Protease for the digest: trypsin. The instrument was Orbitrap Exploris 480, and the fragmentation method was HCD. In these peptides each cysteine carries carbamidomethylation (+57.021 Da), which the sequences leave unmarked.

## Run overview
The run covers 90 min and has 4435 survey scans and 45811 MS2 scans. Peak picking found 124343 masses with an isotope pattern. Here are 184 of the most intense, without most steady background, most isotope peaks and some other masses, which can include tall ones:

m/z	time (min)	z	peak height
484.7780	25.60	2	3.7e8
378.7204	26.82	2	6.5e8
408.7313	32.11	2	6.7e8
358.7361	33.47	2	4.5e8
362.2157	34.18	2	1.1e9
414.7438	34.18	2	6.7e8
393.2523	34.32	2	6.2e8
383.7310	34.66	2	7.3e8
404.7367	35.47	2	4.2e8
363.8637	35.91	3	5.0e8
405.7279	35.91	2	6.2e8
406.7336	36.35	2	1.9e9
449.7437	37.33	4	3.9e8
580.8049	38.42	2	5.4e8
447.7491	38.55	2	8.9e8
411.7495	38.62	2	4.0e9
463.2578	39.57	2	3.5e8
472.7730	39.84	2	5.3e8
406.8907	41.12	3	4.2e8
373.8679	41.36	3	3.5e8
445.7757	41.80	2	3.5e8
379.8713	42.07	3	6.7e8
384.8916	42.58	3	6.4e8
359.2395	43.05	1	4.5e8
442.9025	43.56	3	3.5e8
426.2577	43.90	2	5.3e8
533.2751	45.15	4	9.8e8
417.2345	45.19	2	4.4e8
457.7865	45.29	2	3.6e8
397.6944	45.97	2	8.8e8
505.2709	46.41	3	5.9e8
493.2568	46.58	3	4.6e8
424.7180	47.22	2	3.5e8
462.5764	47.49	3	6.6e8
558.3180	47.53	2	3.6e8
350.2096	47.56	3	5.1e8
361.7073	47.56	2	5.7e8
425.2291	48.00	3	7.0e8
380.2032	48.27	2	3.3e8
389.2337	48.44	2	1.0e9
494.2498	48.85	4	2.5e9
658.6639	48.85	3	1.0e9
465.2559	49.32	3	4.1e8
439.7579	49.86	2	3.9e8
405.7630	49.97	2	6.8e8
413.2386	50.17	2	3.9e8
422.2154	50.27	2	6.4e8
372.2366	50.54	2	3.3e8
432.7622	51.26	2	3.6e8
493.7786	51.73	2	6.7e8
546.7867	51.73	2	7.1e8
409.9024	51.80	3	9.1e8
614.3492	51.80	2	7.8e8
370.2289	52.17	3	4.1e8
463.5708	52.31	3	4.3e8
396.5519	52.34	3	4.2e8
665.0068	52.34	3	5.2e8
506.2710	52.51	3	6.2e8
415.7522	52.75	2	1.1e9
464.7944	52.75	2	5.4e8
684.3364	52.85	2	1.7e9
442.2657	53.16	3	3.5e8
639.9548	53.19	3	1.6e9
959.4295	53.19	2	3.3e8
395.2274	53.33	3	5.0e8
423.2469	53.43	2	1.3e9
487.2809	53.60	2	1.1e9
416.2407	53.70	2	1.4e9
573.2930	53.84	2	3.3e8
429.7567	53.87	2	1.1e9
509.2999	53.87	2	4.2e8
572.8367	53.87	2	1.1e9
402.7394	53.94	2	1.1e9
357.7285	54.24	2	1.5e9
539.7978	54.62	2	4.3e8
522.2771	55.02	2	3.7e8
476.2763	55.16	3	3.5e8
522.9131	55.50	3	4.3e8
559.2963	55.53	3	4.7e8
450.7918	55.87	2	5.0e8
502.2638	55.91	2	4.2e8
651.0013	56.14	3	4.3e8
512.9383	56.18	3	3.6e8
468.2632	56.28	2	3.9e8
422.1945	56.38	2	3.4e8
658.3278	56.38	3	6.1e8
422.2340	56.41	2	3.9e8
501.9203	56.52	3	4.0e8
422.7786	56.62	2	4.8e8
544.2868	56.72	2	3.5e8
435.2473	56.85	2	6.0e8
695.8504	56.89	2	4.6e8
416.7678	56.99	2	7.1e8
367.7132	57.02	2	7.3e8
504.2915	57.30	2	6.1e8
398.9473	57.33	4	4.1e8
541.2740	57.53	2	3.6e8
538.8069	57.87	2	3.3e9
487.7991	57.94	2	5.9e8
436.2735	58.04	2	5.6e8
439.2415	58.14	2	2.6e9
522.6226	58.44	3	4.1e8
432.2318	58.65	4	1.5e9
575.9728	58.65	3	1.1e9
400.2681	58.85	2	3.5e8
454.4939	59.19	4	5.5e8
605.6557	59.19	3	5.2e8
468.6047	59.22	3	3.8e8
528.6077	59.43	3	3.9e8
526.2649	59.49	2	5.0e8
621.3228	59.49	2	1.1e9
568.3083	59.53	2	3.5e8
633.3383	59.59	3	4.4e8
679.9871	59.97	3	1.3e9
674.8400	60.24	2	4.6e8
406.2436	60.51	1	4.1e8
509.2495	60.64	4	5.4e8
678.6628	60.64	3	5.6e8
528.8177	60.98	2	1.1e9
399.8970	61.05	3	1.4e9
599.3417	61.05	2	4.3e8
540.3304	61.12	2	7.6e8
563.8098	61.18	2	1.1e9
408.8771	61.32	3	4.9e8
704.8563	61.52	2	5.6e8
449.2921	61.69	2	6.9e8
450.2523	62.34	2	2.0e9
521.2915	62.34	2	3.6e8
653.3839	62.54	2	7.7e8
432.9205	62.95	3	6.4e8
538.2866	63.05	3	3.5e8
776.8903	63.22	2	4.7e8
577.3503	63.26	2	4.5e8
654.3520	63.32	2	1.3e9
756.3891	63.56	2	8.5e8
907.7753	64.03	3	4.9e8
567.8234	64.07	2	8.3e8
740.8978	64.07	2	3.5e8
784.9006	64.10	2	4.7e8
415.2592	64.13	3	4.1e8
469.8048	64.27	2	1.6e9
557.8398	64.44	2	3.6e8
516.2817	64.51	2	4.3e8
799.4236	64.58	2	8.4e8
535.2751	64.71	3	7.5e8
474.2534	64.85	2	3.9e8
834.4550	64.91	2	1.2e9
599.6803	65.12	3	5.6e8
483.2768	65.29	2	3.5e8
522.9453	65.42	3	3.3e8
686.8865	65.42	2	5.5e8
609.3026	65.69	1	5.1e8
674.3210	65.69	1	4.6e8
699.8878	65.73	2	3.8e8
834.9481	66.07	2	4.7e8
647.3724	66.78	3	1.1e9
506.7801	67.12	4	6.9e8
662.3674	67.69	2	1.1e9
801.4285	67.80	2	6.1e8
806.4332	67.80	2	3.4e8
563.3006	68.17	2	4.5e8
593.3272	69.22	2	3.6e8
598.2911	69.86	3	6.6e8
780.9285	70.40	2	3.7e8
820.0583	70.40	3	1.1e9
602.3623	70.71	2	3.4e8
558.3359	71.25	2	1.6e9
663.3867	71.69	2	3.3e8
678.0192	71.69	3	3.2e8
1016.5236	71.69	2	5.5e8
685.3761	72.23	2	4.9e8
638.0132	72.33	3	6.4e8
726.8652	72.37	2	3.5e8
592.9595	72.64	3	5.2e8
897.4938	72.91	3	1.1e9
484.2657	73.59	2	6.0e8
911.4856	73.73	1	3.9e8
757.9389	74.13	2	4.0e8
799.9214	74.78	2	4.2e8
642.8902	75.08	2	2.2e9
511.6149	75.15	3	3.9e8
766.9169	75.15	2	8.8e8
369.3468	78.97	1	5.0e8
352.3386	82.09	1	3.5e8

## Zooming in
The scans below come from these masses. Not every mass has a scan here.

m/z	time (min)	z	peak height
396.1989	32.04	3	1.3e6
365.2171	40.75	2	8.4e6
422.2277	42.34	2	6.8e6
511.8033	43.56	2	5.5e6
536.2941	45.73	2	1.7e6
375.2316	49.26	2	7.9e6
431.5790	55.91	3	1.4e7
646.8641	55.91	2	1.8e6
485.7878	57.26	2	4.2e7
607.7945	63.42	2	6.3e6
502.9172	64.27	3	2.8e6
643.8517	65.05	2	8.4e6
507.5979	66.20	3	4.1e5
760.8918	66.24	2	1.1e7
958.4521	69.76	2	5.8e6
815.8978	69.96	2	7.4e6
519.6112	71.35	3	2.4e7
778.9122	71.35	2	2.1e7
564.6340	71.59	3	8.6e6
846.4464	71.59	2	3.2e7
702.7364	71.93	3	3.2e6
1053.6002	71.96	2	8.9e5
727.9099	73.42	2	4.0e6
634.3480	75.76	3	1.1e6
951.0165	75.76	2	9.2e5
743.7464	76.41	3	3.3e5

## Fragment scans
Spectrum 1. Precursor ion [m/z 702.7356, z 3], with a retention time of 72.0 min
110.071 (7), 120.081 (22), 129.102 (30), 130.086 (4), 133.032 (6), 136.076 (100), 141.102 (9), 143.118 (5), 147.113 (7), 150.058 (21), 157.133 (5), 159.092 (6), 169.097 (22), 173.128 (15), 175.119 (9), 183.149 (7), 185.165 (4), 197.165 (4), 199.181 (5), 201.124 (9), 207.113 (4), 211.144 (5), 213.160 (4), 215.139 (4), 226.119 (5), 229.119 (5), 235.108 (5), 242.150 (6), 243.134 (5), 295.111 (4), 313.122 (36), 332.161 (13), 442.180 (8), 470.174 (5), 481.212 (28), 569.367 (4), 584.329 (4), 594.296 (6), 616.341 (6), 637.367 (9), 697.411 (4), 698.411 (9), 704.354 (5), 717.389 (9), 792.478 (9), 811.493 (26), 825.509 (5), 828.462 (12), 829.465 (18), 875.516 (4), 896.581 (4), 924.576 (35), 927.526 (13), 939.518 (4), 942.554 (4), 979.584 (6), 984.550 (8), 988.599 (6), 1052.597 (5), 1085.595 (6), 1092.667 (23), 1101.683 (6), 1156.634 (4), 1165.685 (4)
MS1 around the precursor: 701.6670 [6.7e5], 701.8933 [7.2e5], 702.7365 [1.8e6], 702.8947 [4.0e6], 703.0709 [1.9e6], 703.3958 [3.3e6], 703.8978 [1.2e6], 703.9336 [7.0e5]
Assignment: SLPQAGIAVIATGPLTAEGLAR (90%)
Assignments: a_2 = 173.128, y_9 = 927.526, y_1 = 175.119, y_7 = 717.389, b_2 = 201.124, y_10 = 984.550, y_11 = 1085.595, y_6 = 616.341, y_12 = 1156.634

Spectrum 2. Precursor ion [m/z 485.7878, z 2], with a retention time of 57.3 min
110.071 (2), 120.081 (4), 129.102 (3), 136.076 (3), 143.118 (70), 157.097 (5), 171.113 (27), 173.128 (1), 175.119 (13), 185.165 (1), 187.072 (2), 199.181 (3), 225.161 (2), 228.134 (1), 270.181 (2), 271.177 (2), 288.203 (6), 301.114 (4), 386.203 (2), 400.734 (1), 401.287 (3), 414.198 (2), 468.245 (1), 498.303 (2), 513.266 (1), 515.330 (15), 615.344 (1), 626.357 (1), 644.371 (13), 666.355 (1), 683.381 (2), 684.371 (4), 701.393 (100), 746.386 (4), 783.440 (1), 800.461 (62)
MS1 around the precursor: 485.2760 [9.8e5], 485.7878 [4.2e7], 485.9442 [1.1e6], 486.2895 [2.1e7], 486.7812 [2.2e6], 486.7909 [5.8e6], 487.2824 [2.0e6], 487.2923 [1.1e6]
Assignment: GIVGENLLR (99%)
Assignments: y_6 = 701.393, a_2 = 143.118, y_7 = 800.461, b_2 = 171.113, y_4 = 515.330, y_5 = 644.371, y_1 = 175.119, y_2 = 288.203, VG internal = 157.097, y_6-NH3 = 684.371, GEN internal = 301.114, y_3 = 401.287, VG-CO internal = 129.102, GENL internal = 414.198, GE internal = 187.072, y_4-NH3 = 498.303, y_2-NH3 = 271.177, b_3 = 270.181, y_5-H2O = 626.357, y_7-NH3 = 783.440, y_7++ = 400.734, NL internal = 228.134

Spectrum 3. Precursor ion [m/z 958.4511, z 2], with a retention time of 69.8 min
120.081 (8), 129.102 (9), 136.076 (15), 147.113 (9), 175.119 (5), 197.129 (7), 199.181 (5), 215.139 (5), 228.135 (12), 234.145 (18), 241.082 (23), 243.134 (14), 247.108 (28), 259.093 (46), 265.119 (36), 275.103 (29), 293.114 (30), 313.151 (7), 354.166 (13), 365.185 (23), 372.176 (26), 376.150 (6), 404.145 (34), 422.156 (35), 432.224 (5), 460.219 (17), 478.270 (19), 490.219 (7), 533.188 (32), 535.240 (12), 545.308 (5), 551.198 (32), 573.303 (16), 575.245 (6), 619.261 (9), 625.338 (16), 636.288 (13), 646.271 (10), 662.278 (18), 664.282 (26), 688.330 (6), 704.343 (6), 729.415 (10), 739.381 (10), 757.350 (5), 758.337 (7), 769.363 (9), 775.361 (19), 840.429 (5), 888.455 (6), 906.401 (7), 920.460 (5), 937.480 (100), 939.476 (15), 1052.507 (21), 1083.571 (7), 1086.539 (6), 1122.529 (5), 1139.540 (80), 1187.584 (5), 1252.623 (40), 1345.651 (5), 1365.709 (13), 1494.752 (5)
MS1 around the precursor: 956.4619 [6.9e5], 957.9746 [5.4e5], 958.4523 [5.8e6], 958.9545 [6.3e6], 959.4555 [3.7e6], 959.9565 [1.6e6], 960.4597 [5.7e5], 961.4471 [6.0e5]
Assignment: EYEELISDPTNFIMSK (99%)
Assignments: y_8 = 937.480, y_10 = 1139.540, EE internal = 259.093, y_11 = 1252.623, a_2 = 265.119, b_3 = 422.156, b_3-H2O = 404.145, b_4 = 551.198, b_4-H2O = 533.188, b_2 = 293.114, b_2-H2O = 275.103, b_5 = 664.282, EEL internal = 372.176, EE-H2O internal = 241.082, y_3 = 365.185, y_9 = 1052.507, y_4 = 478.270, y_2 = 234.145, PTNF internal = 460.219, y_5 = 625.338, PTNFI internal = 573.303, immonium Y = 136.076, EL internal = 243.134, y_12 = 1365.709, EEL-H2O internal = 354.166, a_5 = 636.288, YEEL internal = 535.240, y_6 = 739.381, b_5-H2O = 646.271, y_1 = 147.113, y_1-H2O = 129.102, immonium F = 120.081, PTN internal = 313.151, PTNFIM internal = 704.343, y_13 = 1494.752, y_8-NH3 = 920.460, y_7 = 840.429, EL-CO internal = 215.139

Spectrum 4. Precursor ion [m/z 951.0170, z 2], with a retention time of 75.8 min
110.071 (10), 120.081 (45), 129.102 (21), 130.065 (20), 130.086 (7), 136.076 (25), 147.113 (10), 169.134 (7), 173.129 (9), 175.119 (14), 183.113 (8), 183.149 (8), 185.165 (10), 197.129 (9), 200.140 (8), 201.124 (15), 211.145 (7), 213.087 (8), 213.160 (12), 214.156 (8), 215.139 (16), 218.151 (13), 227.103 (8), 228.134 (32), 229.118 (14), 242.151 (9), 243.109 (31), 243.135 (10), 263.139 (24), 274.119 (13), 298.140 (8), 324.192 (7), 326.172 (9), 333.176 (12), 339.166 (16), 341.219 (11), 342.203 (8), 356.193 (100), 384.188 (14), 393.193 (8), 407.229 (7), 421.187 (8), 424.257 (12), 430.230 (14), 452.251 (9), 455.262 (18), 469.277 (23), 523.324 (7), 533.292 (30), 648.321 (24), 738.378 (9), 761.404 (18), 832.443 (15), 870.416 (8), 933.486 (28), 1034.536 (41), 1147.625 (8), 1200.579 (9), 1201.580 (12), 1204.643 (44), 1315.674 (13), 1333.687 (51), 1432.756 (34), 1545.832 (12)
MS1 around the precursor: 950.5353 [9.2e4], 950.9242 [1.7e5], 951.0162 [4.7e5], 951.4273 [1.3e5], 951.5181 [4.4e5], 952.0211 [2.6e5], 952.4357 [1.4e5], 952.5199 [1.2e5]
Assignment: INQLVEGLTTALDSLDAK (99%)
Assignments: b_3 = 356.193, y_13 = 1333.687, y_12 = 1204.643, y_10 = 1034.536, y_14 = 1432.756, b_2 = 228.134, NQ internal = 243.109, y_5 = 533.292, y_9 = 933.486, y_6 = 648.321, b_4 = 469.277, y_1-H2O = 129.102, y_7 = 761.404, NQLV internal = 455.262, b_3-NH3 = 339.166, LT internal = 215.139, y_2-NH3 = 201.124, y_8 = 832.443, VE internal = 229.118, y_13-H2O = 1315.674, y_2 = 218.151, LV internal = 213.160, y_3 = 333.176, y_15 = 1545.832, QLV internal = 341.219, y_1 = 147.113, LV-CO internal = 185.165, QL internal = 242.151, LT-H2O internal = 197.129, b_4-NH3 = 452.251, a_2 = 200.140, QL-CO internal = 214.156, y_11 = 1147.625, LVE internal = 342.203, y_1-NH3 = 130.086, LVE-H2O internal = 324.192

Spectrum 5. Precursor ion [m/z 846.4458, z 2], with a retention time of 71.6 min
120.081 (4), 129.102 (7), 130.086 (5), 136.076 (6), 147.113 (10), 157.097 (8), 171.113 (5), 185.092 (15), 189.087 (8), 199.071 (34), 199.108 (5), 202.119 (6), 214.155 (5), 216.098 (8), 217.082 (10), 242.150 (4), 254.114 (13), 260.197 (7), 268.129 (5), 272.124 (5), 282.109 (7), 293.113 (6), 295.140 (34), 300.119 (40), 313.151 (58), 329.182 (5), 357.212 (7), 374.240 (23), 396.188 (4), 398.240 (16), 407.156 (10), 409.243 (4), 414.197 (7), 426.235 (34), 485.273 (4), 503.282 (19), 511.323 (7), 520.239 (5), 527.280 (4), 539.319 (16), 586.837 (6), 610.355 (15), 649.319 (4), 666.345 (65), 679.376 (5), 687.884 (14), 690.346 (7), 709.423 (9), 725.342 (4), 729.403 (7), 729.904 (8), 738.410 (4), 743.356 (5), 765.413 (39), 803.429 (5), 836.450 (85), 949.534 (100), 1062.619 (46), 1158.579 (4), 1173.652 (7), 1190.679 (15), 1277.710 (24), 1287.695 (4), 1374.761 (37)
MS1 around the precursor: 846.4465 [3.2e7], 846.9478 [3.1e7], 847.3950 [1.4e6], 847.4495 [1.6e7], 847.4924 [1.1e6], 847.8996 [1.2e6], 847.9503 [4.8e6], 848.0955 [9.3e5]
Assignment: DTTPSQILAVYENLK (99%)
Assignments: y_8 = 949.534, y_7 = 836.450, y_5 = 666.345, PSQ internal = 313.151, y_9 = 1062.619, b_3-H2O = 300.119, y_6 = 765.413, y_12 = 1374.761, PSQ-H2O internal = 295.140, b_2-H2O = 199.071, PSQI internal = 426.235, y_11 = 1277.710, y_3 = 374.240, y_4 = 503.282, PSQIL internal = 539.319, y_10 = 1190.679, PSQILA internal = 610.355, PS internal = 185.092, y_12++ = 687.884, y_1 = 147.113, YEN internal = 407.156, b_2 = 217.082, a_2 = 189.087, y_13-H2O++ 13C = 729.904, SQ internal = 216.098, PS-CO internal = 157.097, y_13-H2O++ = 729.403, y_2 = 260.197, y_10-NH3 = 1173.652, y_3-NH3 = 357.212, TPSQ internal = 414.197, y_1-H2O = 129.102, y_10-H2O++ = 586.837, immonium Y = 136.076, YE internal = 293.113, SQI internal = 329.182, y_1-NH3 = 130.086, QI-CO internal = 214.155, y_12-NH3++ = 679.376, YENL internal = 520.239, AV internal = 171.113, TP internal = 199.108, b_7 = 743.356, b_7-H2O = 725.342, y_13++ = 738.410, y_4-H2O = 485.273, QI internal = 242.150, y_5-NH3 = 649.319

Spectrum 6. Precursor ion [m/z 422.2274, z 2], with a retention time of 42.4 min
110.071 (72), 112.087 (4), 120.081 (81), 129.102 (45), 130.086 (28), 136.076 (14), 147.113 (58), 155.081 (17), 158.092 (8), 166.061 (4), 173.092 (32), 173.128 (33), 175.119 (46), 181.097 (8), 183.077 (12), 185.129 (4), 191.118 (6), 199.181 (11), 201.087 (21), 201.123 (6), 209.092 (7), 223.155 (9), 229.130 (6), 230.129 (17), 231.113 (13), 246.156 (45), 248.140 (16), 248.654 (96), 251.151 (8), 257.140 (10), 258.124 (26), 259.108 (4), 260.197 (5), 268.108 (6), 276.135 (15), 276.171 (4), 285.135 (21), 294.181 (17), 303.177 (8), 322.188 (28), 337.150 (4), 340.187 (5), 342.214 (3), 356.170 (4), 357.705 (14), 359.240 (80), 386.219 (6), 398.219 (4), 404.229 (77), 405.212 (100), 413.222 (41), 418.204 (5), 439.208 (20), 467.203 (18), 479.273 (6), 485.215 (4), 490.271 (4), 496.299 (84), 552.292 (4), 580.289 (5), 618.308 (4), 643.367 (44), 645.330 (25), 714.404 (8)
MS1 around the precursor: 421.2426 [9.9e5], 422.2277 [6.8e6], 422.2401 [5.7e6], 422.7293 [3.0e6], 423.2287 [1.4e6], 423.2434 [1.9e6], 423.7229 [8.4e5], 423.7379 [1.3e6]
Assignment: EAFHIAR (99%)
Assignments: y_4++ = 248.654, y_4 = 496.299, immonium F = 120.081, y_3 = 359.240, immonium H = 110.071, y_1 = 175.119, y_2 = 246.156, y_5 = 643.367, prec-H2O++ = 413.222, a_2 = 173.092, y_5++ = 322.188, FH internal = 285.135, b_2 = 201.087, b_4-H2O = 467.203, y_6++ = 357.705, b_2-H2O = 183.077, FH-CO internal = 257.140, HI-CO internal = 223.155, HI internal = 251.151, y_6 = 714.404, y_1-NH3 = 158.092, y_4-NH3 = 479.273, y_2-NH3 = 229.130, b_5-H2O = 580.289, FHI internal = 398.219, b_4 = 485.215, IA internal = 185.129, immonium R-NH3 = 112.087, AFH internal = 356.170, y_3-NH3 = 342.214

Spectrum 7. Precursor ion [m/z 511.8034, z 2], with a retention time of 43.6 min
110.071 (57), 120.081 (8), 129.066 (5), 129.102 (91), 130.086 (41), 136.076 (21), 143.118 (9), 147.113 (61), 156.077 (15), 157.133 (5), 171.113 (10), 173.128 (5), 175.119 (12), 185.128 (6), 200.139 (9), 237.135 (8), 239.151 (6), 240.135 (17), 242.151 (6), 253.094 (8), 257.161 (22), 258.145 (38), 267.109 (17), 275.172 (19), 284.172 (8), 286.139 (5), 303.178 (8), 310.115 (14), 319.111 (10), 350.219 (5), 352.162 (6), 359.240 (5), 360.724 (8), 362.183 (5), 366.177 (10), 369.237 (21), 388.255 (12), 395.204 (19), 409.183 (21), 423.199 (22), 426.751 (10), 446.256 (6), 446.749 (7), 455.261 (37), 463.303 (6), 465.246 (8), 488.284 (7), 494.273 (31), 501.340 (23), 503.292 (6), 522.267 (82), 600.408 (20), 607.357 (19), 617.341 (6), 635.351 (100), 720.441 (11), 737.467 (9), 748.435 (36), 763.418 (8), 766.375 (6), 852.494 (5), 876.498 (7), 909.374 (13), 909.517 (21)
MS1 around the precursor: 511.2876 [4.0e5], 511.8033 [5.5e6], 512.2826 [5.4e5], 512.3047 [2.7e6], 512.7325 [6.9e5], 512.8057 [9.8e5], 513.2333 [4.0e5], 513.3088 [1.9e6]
Assignment: IGDHVLIQK (99%)
Assignments: b_6 = 635.351, y_1-H2O = 129.102, b_5 = 522.267, y_1 = 147.113, immonium H = 110.071, y_1-NH3 = 130.086, a_3 = 258.145, y_8++ = 455.261, b_7 = 748.435, a_5 = 494.273, y_4 = 501.340, b_4 = 423.199, y_2-H2O = 257.161, y_8 = 909.517, y_6++ = 369.237, GDHV internal = 409.183, y_5 = 600.408, a_4 = 395.204, y_2 = 275.172, a_6 = 607.357, GDH internal = 310.115, y_3 = 388.255, y_6-NH3 = 720.441, b_2 = 171.113, y_7++ = 426.751, y_6 = 737.467, a_2 = 143.118, DH internal = 253.094, y_6-NH3++ = 360.724, HV internal = 237.135, DHVL internal = 465.246, b_8 = 876.498, y_8-NH3++ = 446.749, DHV internal = 352.162, b_6-H2O = 617.341, IQ internal = 242.151, prec-NH3++ = 503.292, HVLI internal = 463.303, y_8-H2O++ = 446.256, y_7 = 852.494, b_3 = 286.139, HVL internal = 350.219

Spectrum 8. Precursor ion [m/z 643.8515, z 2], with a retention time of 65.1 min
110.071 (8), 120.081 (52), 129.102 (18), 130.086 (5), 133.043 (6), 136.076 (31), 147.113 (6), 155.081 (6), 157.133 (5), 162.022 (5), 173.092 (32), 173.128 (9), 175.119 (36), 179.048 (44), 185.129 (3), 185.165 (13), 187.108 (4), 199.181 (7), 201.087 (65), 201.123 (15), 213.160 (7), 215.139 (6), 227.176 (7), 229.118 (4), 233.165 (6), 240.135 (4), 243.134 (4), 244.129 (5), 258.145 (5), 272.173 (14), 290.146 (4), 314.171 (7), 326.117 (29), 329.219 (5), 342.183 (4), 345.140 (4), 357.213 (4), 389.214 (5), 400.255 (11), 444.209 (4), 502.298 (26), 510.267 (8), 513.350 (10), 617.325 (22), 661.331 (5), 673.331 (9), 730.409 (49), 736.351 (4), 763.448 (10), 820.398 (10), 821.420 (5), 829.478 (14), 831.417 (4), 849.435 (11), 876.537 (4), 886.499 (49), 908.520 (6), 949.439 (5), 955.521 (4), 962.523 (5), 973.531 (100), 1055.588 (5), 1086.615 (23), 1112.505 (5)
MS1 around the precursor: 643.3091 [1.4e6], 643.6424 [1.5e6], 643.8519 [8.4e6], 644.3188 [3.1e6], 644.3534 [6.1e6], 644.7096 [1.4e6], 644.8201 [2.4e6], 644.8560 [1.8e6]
Assignment: AEISGVIDLVDR (99%)
Assignments: y_9 = 973.531, b_2 = 201.087, y_6 = 730.409, y_8 = 886.499, y_1 = 175.119, a_2 = 173.092, y_4 = 502.298, y_10 = 1086.615, y_5 = 617.325, IS internal = 201.123, y_7 = 829.478, VI-CO internal = 185.165, IS-CO internal = 173.128, b_3 = 314.171, VI internal = 213.160, EI-CO internal = 215.139, ISG internal = 258.145, SGV internal = 244.129, y_3 = 389.214, ISG-H2O internal = 240.135, y_2 = 290.146, ISGV internal = 357.213, y_9-H2O = 955.521, ID internal = 229.118, EI internal = 243.134

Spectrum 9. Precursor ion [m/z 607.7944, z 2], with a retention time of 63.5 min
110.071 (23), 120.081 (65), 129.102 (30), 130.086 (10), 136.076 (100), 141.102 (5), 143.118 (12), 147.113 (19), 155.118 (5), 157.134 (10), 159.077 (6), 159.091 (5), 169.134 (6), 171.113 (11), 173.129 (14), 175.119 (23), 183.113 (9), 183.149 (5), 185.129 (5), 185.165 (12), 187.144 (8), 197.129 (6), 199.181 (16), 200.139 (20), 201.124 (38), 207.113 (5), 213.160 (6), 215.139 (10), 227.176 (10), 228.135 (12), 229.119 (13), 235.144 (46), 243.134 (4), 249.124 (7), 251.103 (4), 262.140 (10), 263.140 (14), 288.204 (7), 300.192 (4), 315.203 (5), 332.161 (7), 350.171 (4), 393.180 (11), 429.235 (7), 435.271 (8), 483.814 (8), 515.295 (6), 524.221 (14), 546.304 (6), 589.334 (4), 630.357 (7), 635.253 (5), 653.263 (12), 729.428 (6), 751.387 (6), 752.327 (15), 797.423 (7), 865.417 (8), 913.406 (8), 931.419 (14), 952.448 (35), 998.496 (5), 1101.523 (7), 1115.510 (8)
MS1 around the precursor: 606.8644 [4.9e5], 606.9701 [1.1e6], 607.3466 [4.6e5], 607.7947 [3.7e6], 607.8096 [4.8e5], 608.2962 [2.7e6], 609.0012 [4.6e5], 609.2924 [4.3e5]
Assignment: VYSLVEMMDK (99%)
Assignments: immonium Y = 136.076, a_2 = 235.144, y_8 = 952.448, y_1-H2O = 129.102, y_1 = 147.113, y_6 = 752.327, y_4 = 524.221, b_2 = 263.140, y_5 = 653.263, y_3 = 393.180, y_1-NH3 = 130.086, y_2 = 262.140, y_7 = 865.417, y_9 = 1115.510, b_3-H2O = 332.161, SLVE internal = 429.235, y_5-H2O = 635.253, b_3 = 350.171, SLV internal = 300.192

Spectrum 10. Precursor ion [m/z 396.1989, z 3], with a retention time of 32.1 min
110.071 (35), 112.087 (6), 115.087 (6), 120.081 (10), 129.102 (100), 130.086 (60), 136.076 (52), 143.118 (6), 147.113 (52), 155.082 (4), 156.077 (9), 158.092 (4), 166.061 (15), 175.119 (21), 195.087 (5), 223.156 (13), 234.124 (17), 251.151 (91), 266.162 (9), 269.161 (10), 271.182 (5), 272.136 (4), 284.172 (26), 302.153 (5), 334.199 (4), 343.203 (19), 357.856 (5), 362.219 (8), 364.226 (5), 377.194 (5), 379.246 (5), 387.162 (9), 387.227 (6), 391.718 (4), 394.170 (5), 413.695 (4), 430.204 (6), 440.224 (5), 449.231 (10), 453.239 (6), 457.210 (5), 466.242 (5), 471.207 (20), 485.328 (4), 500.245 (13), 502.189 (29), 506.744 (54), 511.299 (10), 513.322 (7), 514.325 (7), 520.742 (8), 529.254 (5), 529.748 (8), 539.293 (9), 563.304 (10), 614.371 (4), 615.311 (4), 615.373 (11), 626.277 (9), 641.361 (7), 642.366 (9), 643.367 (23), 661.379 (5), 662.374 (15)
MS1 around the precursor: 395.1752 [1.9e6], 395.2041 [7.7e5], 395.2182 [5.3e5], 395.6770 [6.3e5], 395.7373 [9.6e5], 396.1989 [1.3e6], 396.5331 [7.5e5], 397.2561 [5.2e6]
Assignment: DDRDERPGVK (98%)
Assignments: y_1-H2O = 129.102, y_1-NH3 = 130.086, y_1 = 147.113, b_4 = 502.189, b_8++ = 471.207, y_6++ = 343.203, b_3 = 387.162, b_9++ = 520.742, immonium R-NH3 = 112.087, b_6++ = 394.170, y_9+++ = 357.856, ERPG internal = 440.224, y_6-H2O++ = 334.199

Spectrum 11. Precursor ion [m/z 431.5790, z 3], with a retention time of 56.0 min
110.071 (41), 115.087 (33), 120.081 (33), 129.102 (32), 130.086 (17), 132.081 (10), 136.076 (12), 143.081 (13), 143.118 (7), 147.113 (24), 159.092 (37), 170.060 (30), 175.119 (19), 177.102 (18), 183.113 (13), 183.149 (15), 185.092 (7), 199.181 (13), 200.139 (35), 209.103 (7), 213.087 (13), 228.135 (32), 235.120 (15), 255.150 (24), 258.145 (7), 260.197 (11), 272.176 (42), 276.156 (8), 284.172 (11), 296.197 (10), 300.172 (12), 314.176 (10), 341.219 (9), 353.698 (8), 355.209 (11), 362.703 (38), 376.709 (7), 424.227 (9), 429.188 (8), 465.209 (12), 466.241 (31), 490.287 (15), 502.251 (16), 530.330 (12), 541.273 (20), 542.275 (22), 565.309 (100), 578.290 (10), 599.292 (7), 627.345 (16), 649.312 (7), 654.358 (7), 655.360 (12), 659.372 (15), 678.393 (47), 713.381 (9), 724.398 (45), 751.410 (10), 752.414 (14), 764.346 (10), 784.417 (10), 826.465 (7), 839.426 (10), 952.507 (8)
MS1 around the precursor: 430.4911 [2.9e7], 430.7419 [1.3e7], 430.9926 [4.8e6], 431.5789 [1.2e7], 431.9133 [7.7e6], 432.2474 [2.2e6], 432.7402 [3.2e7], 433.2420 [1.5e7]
Assignment: INLLDPHTEIK (99%)
Assignments: y_6 = 724.398, immonium H = 110.071, y_6++ = 362.703, a_2 = 200.139, b_2 = 228.135, y_1-H2O = 129.102, y_1 = 147.113, y_1-NH3 = 130.086, y_5 = 627.345, y_4 = 490.287, PHTE internal = 465.209, y_2 = 260.197, y_5++ = 314.176, PHTEI internal = 578.290, y_7 = 839.426, b_3 = 341.219, y_6-H2O++ = 353.698, y_8 = 952.507

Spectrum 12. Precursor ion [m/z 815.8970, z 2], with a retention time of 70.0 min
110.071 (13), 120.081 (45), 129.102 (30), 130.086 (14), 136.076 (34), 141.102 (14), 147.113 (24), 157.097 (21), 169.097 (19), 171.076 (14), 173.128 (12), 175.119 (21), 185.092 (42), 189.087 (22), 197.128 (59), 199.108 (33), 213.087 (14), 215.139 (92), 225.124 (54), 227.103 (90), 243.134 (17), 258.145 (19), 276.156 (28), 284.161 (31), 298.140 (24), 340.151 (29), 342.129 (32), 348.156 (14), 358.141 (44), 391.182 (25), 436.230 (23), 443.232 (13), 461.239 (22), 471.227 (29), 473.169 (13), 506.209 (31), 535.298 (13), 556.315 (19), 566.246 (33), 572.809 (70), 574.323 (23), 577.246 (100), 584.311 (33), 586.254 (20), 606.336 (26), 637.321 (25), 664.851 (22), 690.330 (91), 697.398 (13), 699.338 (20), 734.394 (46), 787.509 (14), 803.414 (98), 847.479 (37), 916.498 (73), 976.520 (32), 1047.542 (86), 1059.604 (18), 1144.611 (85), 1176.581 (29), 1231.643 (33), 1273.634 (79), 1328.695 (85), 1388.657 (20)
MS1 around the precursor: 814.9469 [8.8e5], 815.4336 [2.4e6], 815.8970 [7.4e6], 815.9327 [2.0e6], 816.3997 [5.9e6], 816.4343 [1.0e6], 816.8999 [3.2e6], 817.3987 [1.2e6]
Assignment: ELDPEMLLIADDEK (99%)
Assignments: y_5 = 577.246, y_7 = 803.414, a_2 = 215.139, y_6 = 690.330, PE internal = 227.103, y_9 = 1047.542, y_11 = 1273.634, y_8 = 916.498, b_2-H2O = 225.124, PEM internal = 358.141, DP-CO internal = 185.092, b_5-H2O = 566.246, PE-CO internal = 199.108, PEMLL internal = 584.311, DPE internal = 342.129, y_4 = 506.209, y_1-H2O = 129.102, PEML internal = 471.227, y_10 = 1176.581, b_3-H2O = 340.151, y_2 = 276.156, y_3 = 391.182, y_11++ = 637.321, y_1 = 147.113, y_12 = 1388.657, y_2-H2O = 258.145, b_2 = 243.134, y_1-NH3 = 130.086, DP internal = 213.087, PEMLLI internal = 697.398, DPEM internal = 473.169

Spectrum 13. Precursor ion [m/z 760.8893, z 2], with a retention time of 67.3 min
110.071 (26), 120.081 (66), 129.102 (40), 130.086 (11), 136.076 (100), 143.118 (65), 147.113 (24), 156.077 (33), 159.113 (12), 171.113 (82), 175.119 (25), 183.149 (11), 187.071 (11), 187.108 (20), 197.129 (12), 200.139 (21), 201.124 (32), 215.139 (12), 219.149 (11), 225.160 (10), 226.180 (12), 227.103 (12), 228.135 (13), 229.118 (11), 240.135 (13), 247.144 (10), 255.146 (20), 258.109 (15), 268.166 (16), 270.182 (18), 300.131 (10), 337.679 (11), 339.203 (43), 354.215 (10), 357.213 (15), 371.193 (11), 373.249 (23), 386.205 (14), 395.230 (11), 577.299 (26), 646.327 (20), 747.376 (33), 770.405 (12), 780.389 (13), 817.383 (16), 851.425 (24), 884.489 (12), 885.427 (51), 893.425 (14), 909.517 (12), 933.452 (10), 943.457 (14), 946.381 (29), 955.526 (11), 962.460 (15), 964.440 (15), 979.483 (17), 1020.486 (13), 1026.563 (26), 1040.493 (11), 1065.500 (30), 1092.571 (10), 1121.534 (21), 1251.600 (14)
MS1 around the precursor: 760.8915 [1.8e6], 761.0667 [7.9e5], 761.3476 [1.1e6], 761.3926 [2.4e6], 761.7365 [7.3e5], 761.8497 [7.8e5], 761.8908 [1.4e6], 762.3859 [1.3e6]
Assignment: AVVSVTFDNSFVVH (99%)
Assignments: b_2 = 171.113, immonium F = 120.081, a_2 = 143.118, b_4-H2O = 339.203, y_1 = 156.077, y_9 = 1065.500, immonium H = 110.071, y_2 = 255.146, b_3 = 270.182, y_7 = 817.383, b_4 = 357.213, y_11 = 1251.600, y_3 = 354.215

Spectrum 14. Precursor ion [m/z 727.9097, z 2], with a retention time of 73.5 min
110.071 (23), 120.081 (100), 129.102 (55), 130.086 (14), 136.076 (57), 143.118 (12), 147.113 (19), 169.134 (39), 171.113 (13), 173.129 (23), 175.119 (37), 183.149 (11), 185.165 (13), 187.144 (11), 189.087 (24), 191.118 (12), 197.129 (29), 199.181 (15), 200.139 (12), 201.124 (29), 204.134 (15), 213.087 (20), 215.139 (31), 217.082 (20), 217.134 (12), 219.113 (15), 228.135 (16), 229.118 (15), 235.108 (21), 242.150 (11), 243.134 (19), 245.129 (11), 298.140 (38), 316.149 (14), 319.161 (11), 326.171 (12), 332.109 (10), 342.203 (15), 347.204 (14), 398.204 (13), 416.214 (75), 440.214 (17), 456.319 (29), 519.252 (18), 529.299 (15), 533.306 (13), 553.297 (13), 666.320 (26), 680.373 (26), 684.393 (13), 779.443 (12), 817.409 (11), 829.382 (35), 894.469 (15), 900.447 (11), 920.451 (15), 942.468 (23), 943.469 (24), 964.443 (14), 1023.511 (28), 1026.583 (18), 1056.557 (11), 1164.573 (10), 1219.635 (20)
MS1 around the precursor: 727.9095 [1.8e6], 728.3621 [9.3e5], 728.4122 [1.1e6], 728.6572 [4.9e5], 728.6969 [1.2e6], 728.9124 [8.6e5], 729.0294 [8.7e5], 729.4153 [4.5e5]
Assignment: DSILGLEVVLPN[Deamidated]GK (98%)
Assignments: y_4 = 416.214, y_1-H2O = 129.102, b_3-H2O = 298.140, y_1 = 147.113, y_10 = 1026.583, y_5 = 529.299, y_2 = 204.134, y_1-NH3 = 130.086, b_3 = 316.149, y_4-H2O = 398.204, y_3 = 319.161

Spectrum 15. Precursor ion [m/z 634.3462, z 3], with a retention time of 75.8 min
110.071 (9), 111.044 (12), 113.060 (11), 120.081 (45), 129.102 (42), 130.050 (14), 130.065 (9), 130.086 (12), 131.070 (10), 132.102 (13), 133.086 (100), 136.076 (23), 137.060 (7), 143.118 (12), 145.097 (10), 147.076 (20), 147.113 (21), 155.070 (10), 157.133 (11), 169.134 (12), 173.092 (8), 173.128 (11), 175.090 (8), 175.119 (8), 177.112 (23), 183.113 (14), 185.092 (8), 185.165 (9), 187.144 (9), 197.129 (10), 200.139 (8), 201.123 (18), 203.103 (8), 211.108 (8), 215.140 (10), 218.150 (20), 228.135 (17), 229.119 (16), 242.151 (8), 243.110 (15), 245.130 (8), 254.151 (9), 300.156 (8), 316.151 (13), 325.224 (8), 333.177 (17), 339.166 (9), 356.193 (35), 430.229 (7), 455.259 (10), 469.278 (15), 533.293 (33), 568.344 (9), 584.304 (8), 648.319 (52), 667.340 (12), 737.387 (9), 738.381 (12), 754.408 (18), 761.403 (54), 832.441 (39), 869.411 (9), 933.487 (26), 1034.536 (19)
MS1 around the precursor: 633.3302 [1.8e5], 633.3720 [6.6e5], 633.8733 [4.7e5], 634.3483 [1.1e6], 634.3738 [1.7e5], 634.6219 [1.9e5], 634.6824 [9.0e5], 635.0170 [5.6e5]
Same neutral mass as scan 4, in a different charge state and at about the same time. Recurring here: scan 4's y_2, y_3, y_5, y_6, y_7, y_8, y_9 and y_10.
Assignment: INQLVEGLTTALDSLDAK (99%)
Assignments: y_7 = 761.403, y_6 = 648.319, y_1-H2O = 129.102, y_8 = 832.441, b_3 = 356.193, y_5 = 533.293, y_9 = 933.487, y_1 = 147.113, y_2 = 218.150, y_10 = 1034.536, y_2-NH3 = 201.123, b_7 = 754.408, b_2 = 228.135, y_3 = 333.177, VE internal = 229.119, NQ internal = 243.110, b_4 = 469.278, y_3-NH3 = 316.151, y_1-NH3 = 130.086, y_13++ = 667.340, LT-H2O internal = 197.129, NQLV internal = 455.259, TA-CO internal = 145.097, LT internal = 215.140, LT-CO internal = 187.144, b_5 = 568.344, b_3-NH3 = 339.166, b_7-NH3 = 737.387, TA internal = 173.092, a_2 = 200.139, EGL internal = 300.156, QL internal = 242.151, TT-H2O internal = 185.092, TT internal = 203.103, b_2-NH3 = 211.108

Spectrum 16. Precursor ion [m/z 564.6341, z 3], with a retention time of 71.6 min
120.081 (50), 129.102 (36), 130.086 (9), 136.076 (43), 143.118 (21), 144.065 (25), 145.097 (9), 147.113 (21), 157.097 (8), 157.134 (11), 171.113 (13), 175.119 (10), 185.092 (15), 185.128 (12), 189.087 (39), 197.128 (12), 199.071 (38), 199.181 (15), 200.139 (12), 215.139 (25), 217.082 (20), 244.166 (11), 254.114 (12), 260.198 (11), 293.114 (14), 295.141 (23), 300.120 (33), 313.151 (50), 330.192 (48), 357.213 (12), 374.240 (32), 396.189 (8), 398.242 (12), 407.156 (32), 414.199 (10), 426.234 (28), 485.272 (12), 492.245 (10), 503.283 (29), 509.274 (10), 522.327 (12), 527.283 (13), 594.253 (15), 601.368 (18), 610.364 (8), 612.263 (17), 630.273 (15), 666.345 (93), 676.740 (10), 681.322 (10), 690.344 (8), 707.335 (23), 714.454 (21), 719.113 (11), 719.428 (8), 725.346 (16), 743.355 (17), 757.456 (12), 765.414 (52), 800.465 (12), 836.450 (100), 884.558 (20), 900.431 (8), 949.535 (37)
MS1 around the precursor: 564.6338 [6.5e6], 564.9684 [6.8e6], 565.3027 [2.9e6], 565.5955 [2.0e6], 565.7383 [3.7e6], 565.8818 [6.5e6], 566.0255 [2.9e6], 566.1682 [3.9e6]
The same neutral mass as scan 5, at another charge and at about the same time. Shared peaks include that scan's y_1, y_2, y_3, y_4, y_5, y_6, y_7 and y_8.
Assignment: DTTPSQILAVYENLK (99%)
Assignments: y_7 = 836.450, y_5 = 666.345, y_6 = 765.414, PSQ internal = 313.151, immonium Y = 136.076, a_2 = 189.087, b_2-H2O = 199.071, y_8 = 949.535, y_1-H2O = 129.102, b_3-H2O = 300.120, YEN internal = 407.156, y_3 = 374.240, y_4 = 503.283, PSQI internal = 426.234, PSQ-H2O internal = 295.141, AV-CO internal = 143.118, y_1 = 147.113, b_2 = 217.082, b_6-H2O = 612.263, b_7 = 743.355, b_7-H2O = 725.346, PS internal = 185.092, b_6 = 630.273, YE internal = 293.114, AV internal = 171.113, y_3-NH3 = 357.213, LA internal = 185.128, y_4-H2O = 485.272, LA-CO internal = 157.134, y_2 = 260.198, TPSQ internal = 414.199, y_1-NH3 = 130.086, PS-CO internal = 157.097

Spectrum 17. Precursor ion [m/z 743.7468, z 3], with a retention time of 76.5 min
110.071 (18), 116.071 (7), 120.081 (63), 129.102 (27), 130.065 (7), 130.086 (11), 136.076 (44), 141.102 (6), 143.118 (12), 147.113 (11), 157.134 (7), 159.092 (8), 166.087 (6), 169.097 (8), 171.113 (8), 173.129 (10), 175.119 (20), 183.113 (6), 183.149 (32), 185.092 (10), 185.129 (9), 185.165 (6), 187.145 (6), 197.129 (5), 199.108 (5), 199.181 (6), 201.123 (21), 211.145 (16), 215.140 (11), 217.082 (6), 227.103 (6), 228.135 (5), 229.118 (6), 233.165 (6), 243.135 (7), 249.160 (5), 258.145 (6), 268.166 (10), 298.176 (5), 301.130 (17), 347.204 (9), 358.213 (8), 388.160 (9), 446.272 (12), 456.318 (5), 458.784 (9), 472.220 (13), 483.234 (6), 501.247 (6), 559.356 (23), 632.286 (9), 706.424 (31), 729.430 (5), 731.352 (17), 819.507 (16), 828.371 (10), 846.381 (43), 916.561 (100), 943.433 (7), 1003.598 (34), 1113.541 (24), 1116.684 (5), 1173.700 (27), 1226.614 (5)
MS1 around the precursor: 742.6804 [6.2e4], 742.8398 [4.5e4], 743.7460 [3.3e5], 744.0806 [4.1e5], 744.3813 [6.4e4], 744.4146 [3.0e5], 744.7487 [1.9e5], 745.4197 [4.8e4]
Assignment: YHSLMVDPLGLSPLFIVTAR (90%)
Assignments: y_8 = 916.561, immonium F = 120.081, immonium Y = 136.076, b_7 = 846.381, y_9 = 1003.598, PL-CO internal = 183.149, y_6 = 706.424, y_11 = 1173.700, b_10 = 1113.541, y_5 = 559.356, SL internal = 201.123, y_1 = 175.119, immonium H = 110.071, b_6 = 731.352, b_2 = 301.130, PL internal = 211.145, y_7 = 819.507, b_8++ = 472.220, y_4 = 446.272, LG-CO internal = 143.118, SL-CO internal = 173.129, PLG internal = 268.166, b_7-H2O = 828.371, SP internal = 185.092, y_8++ = 458.784, b_3 = 388.160, y_3 = 347.204, b_5 = 632.286, LG internal = 171.113, PLF internal = 358.213, b_8 = 943.433, b_4 = 501.247, GLS internal = 258.145, SL-H2O internal = 183.113, b_4-H2O = 483.234, LSP internal = 298.176, b_11 = 1226.614, y_10 = 1116.684

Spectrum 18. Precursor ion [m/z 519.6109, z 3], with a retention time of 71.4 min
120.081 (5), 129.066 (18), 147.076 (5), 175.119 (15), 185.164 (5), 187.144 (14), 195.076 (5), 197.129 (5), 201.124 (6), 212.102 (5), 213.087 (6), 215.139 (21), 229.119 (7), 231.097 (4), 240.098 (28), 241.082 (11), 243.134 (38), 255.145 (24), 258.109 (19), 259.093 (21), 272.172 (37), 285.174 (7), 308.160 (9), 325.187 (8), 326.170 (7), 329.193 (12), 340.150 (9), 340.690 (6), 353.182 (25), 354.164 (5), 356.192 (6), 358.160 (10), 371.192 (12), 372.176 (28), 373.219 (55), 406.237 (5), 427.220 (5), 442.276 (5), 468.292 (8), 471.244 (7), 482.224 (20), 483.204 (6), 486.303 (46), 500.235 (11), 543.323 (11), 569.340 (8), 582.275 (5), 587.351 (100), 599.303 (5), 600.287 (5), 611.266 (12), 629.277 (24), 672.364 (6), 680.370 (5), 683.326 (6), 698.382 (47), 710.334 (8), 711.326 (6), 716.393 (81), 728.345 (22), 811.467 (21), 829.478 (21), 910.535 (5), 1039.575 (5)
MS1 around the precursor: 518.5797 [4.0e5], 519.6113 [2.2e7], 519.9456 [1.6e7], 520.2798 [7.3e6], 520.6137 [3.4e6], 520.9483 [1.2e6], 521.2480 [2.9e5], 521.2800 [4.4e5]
Assignment: EQLEEVLETLTPR (99%)
Assignments: y_5 = 587.351, y_6 = 716.393, y_3 = 373.219, y_6-H2O = 698.382, y_4 = 486.303, LE internal = 243.134, y_2 = 272.172, LEE internal = 372.176, b_2-H2O = 240.098, b_3-H2O = 353.182, b_5 = 629.277, y_2-NH3 = 255.145, b_6 = 728.345, y_7 = 829.478, TL internal = 215.139, y_7-H2O = 811.467, EE internal = 259.093, b_4-H2O = 482.224, b_2 = 258.109, y_1 = 175.119, TL-CO internal = 187.144, b_3 = 371.192, b_5-H2O = 611.266, b_2-NH3 = 241.082, b_4 = 500.235, EEV internal = 358.160, EEV-H2O internal = 340.150, b_6-H2O = 710.334, y_5-H2O = 569.340, y_4-H2O = 468.292, y_5-H2O++ = 285.174, EV internal = 229.119, LEEV internal = 471.244, y_3-NH3 = 356.192, ET-H2O internal = 213.087, EV-CO internal = 201.124, b_4-NH3 = 483.204, b_3-NH3 = 354.164, y_8-H2O = 910.535, y_9-H2O = 1039.575, y_7-H2O++ = 406.237, TL-H2O internal = 197.129, ET internal = 231.097

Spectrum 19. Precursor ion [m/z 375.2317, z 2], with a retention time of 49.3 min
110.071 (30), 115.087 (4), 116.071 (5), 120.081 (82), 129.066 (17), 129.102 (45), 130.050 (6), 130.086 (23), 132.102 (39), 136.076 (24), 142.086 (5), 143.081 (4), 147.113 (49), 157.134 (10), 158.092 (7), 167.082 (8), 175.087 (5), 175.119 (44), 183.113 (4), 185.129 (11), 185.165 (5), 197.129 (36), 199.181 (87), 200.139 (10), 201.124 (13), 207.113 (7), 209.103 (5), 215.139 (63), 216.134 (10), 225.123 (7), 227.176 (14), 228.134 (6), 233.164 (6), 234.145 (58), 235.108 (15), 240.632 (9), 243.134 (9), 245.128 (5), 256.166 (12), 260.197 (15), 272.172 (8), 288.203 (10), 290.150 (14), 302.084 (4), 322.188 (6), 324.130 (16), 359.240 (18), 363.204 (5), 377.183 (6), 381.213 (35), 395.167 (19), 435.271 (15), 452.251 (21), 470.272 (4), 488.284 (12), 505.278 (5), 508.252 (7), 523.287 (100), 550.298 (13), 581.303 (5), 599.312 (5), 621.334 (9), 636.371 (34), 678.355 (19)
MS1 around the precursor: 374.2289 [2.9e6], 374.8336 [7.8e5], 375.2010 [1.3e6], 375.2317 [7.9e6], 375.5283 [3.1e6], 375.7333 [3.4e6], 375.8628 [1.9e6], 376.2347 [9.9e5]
Assignment: IIAAFSK (99%)
Assignments: y_5 = 523.287, a_2 = 199.181, immonium F = 120.081, y_2 = 234.145, y_1 = 147.113, y_1-H2O = 129.102, y_3 = 381.213, y_6 = 636.371, y_1-NH3 = 130.086, y_4 = 452.251, FS internal = 235.108, b_2 = 227.176, AAF internal = 290.150, IAA internal = 256.166, IA internal = 185.129, y_2-H2O = 216.134, IA-CO internal = 157.134, FS-CO internal = 207.113, AAFS internal = 377.183, y_5-H2O = 505.278, y_3-H2O = 363.204, AA-CO internal = 115.087, AA internal = 143.081

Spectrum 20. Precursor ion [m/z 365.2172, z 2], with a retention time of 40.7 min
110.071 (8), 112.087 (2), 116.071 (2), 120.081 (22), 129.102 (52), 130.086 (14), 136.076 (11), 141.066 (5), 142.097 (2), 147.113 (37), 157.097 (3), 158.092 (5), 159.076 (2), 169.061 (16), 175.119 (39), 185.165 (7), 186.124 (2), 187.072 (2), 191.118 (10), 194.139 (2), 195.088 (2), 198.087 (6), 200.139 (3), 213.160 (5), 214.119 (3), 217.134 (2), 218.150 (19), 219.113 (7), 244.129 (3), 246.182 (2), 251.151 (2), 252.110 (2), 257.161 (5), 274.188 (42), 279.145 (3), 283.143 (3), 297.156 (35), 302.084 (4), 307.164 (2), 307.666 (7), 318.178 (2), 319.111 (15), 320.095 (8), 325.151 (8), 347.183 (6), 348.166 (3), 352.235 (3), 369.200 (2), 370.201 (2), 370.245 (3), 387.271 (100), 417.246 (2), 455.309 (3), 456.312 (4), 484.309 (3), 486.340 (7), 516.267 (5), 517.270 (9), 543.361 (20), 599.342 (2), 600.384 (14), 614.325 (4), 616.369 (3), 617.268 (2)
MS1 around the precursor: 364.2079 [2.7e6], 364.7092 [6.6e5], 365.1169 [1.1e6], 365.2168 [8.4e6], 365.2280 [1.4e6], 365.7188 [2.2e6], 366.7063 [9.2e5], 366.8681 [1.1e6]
Assignment: EGGVLVR (99%)
Assignments: y_3 = 387.271, GV-CO internal = 129.102, y_2 = 274.188, y_1 = 175.119, y_5 = 543.361, b_2-H2O = 169.061, y_6 = 600.384, b_4-H2O = 325.151, y_4 = 486.340, VL-CO internal = 185.165, y_2-NH3 = 257.161, y_1-NH3 = 158.092, VL internal = 213.160, y_3-NH3 = 370.245, GV internal = 157.097, GGV internal = 214.119, immonium R-NH3 = 112.087, b_2 = 187.072, a_2 = 159.076

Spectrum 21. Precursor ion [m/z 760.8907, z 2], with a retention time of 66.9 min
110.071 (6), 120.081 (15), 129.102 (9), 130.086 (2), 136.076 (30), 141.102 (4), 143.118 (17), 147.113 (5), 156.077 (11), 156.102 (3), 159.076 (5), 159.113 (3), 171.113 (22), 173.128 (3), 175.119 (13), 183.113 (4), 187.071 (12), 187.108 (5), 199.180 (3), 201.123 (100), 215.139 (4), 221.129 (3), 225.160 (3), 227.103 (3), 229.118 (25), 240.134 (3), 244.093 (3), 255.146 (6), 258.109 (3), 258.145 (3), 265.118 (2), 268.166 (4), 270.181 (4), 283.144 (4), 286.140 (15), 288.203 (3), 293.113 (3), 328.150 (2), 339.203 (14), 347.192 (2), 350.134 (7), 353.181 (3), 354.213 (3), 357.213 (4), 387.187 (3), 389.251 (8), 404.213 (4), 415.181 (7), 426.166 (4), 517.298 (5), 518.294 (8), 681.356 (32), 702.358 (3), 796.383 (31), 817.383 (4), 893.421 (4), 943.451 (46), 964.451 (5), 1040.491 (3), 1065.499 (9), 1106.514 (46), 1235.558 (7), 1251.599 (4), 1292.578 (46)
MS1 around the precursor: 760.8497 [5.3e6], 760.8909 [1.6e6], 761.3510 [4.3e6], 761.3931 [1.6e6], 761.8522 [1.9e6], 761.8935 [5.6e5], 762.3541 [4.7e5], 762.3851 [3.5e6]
Same precursor as scan 13 and at about the same time. The peaks in common include scan 13's b_3, b_4, y_1, y_2, y_3, y_7, y_9 and y_11.
Assignment: AVVSVTFDNSFVVH (99%)
Assignments: b_2 = 171.113, a_2 = 143.118, immonium F = 120.081, b_4-H2O = 339.203, y_1 = 156.077, y_9 = 1065.499, y_2 = 255.146, immonium H = 110.071, y_8 = 964.451, b_3 = 270.181, y_7 = 817.383, y_11 = 1251.599, b_4 = 357.213, y_3 = 354.213, y_6 = 702.358

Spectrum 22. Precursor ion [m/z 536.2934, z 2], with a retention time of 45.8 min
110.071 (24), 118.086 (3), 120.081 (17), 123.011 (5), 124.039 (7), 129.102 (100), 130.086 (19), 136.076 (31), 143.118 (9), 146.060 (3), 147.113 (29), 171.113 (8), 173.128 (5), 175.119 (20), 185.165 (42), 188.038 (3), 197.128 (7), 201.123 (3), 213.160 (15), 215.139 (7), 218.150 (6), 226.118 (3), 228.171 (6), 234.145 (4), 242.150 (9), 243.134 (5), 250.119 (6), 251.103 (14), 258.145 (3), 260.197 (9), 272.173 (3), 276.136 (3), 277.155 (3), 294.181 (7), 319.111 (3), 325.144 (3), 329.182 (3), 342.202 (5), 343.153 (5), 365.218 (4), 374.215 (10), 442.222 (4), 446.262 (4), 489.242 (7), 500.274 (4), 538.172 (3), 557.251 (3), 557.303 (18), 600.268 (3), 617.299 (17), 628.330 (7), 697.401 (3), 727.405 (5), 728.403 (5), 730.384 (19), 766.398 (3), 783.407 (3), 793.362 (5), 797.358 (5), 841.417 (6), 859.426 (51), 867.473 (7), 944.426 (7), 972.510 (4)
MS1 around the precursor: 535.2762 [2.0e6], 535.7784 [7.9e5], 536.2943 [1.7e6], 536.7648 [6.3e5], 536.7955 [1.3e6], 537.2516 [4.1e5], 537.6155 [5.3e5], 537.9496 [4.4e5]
Assignment: VIEIQDAQR (99%)
Assignments: y_7 = 859.426, a_2 = 185.165, y_1 = 175.119, y_6 = 730.384, y_5 = 617.299, b_2 = 213.160, y_3 = 374.215, y_4 = 489.242, y_7-H2O = 841.417, b_3 = 342.202, y_8 = 972.510, y_5-NH3 = 600.268

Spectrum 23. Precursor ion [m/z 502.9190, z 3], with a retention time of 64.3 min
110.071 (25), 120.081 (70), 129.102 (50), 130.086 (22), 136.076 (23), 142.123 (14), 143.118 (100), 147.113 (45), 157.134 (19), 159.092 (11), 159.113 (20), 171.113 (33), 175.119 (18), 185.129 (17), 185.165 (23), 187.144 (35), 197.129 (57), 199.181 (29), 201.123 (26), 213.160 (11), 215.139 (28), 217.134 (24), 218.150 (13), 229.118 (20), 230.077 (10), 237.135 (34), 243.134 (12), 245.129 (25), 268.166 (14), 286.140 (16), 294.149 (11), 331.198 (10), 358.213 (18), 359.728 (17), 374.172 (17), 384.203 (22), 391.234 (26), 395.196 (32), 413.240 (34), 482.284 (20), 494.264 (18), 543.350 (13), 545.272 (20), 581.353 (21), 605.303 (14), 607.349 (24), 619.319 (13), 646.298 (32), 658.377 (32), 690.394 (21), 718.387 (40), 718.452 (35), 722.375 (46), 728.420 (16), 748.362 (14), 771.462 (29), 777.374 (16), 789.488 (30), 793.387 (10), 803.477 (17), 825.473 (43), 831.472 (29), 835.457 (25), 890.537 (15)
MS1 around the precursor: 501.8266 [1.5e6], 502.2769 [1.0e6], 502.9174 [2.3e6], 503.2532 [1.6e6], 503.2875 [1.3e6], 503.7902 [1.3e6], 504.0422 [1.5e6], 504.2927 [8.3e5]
Assignment: VHFFDIENNPFK (99%)
Assignments: immonium F = 120.081, y_1-H2O = 129.102, y_1 = 147.113, b_2 = 237.135, b_5 = 646.298, y_3 = 391.234, immonium H = 110.071, y_1-NH3 = 130.086, b_3 = 384.203, y_6 = 748.362, y_5 = 619.319
Likely interfering peptide: YRPTSLIIAATPFVHVAR/4 at m/z 503.79, with y_1 = 175.119, y_4 = 482.284, y_5 = 581.353, b_5 = 605.303, b_6 = 718.387, y_6 = 728.420, y_7 = 825.473, b_7 = 831.472

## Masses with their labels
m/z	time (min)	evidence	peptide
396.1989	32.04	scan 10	DDRDERPGVK
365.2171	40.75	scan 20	EGGVLVR
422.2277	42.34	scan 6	EAFHIAR
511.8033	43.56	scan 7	IGDHVLIQK
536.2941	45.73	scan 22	VIEIQDAQR
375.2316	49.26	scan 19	IIAAFSK
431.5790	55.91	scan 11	INLLDPHTEIK
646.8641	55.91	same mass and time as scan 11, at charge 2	INLLDPHTEIK
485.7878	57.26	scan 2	GIVGENLLR
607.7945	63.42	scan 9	VYSLVEMMDK
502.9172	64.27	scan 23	VHFFDIENNPFK
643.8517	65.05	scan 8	AEISGVIDLVDR
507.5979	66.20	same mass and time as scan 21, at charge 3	AVVSVTFDNSFVVH
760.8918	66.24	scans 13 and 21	AVVSVTFDNSFVVH
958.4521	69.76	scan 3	EYEELISDPTNFIMSK
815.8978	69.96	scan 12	ELDPEMLLIADDEK
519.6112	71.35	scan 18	EQLEEVLETLTPR
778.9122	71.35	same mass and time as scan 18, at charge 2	EQLEEVLETLTPR
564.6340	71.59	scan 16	DTTPSQILAVYENLK
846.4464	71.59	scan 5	DTTPSQILAVYENLK
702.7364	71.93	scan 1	SLPQAGIAVIATGPLTAEGLAR
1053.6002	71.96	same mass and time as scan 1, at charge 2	SLPQAGIAVIATGPLTAEGLAR
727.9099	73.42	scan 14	DSILGLEVVLPN[Deamidated]GK
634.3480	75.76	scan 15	INQLVEGLTTALDSLDAK
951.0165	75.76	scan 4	INQLVEGLTTALDSLDAK
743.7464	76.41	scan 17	YHSLMVDPLGLSPLFIVTAR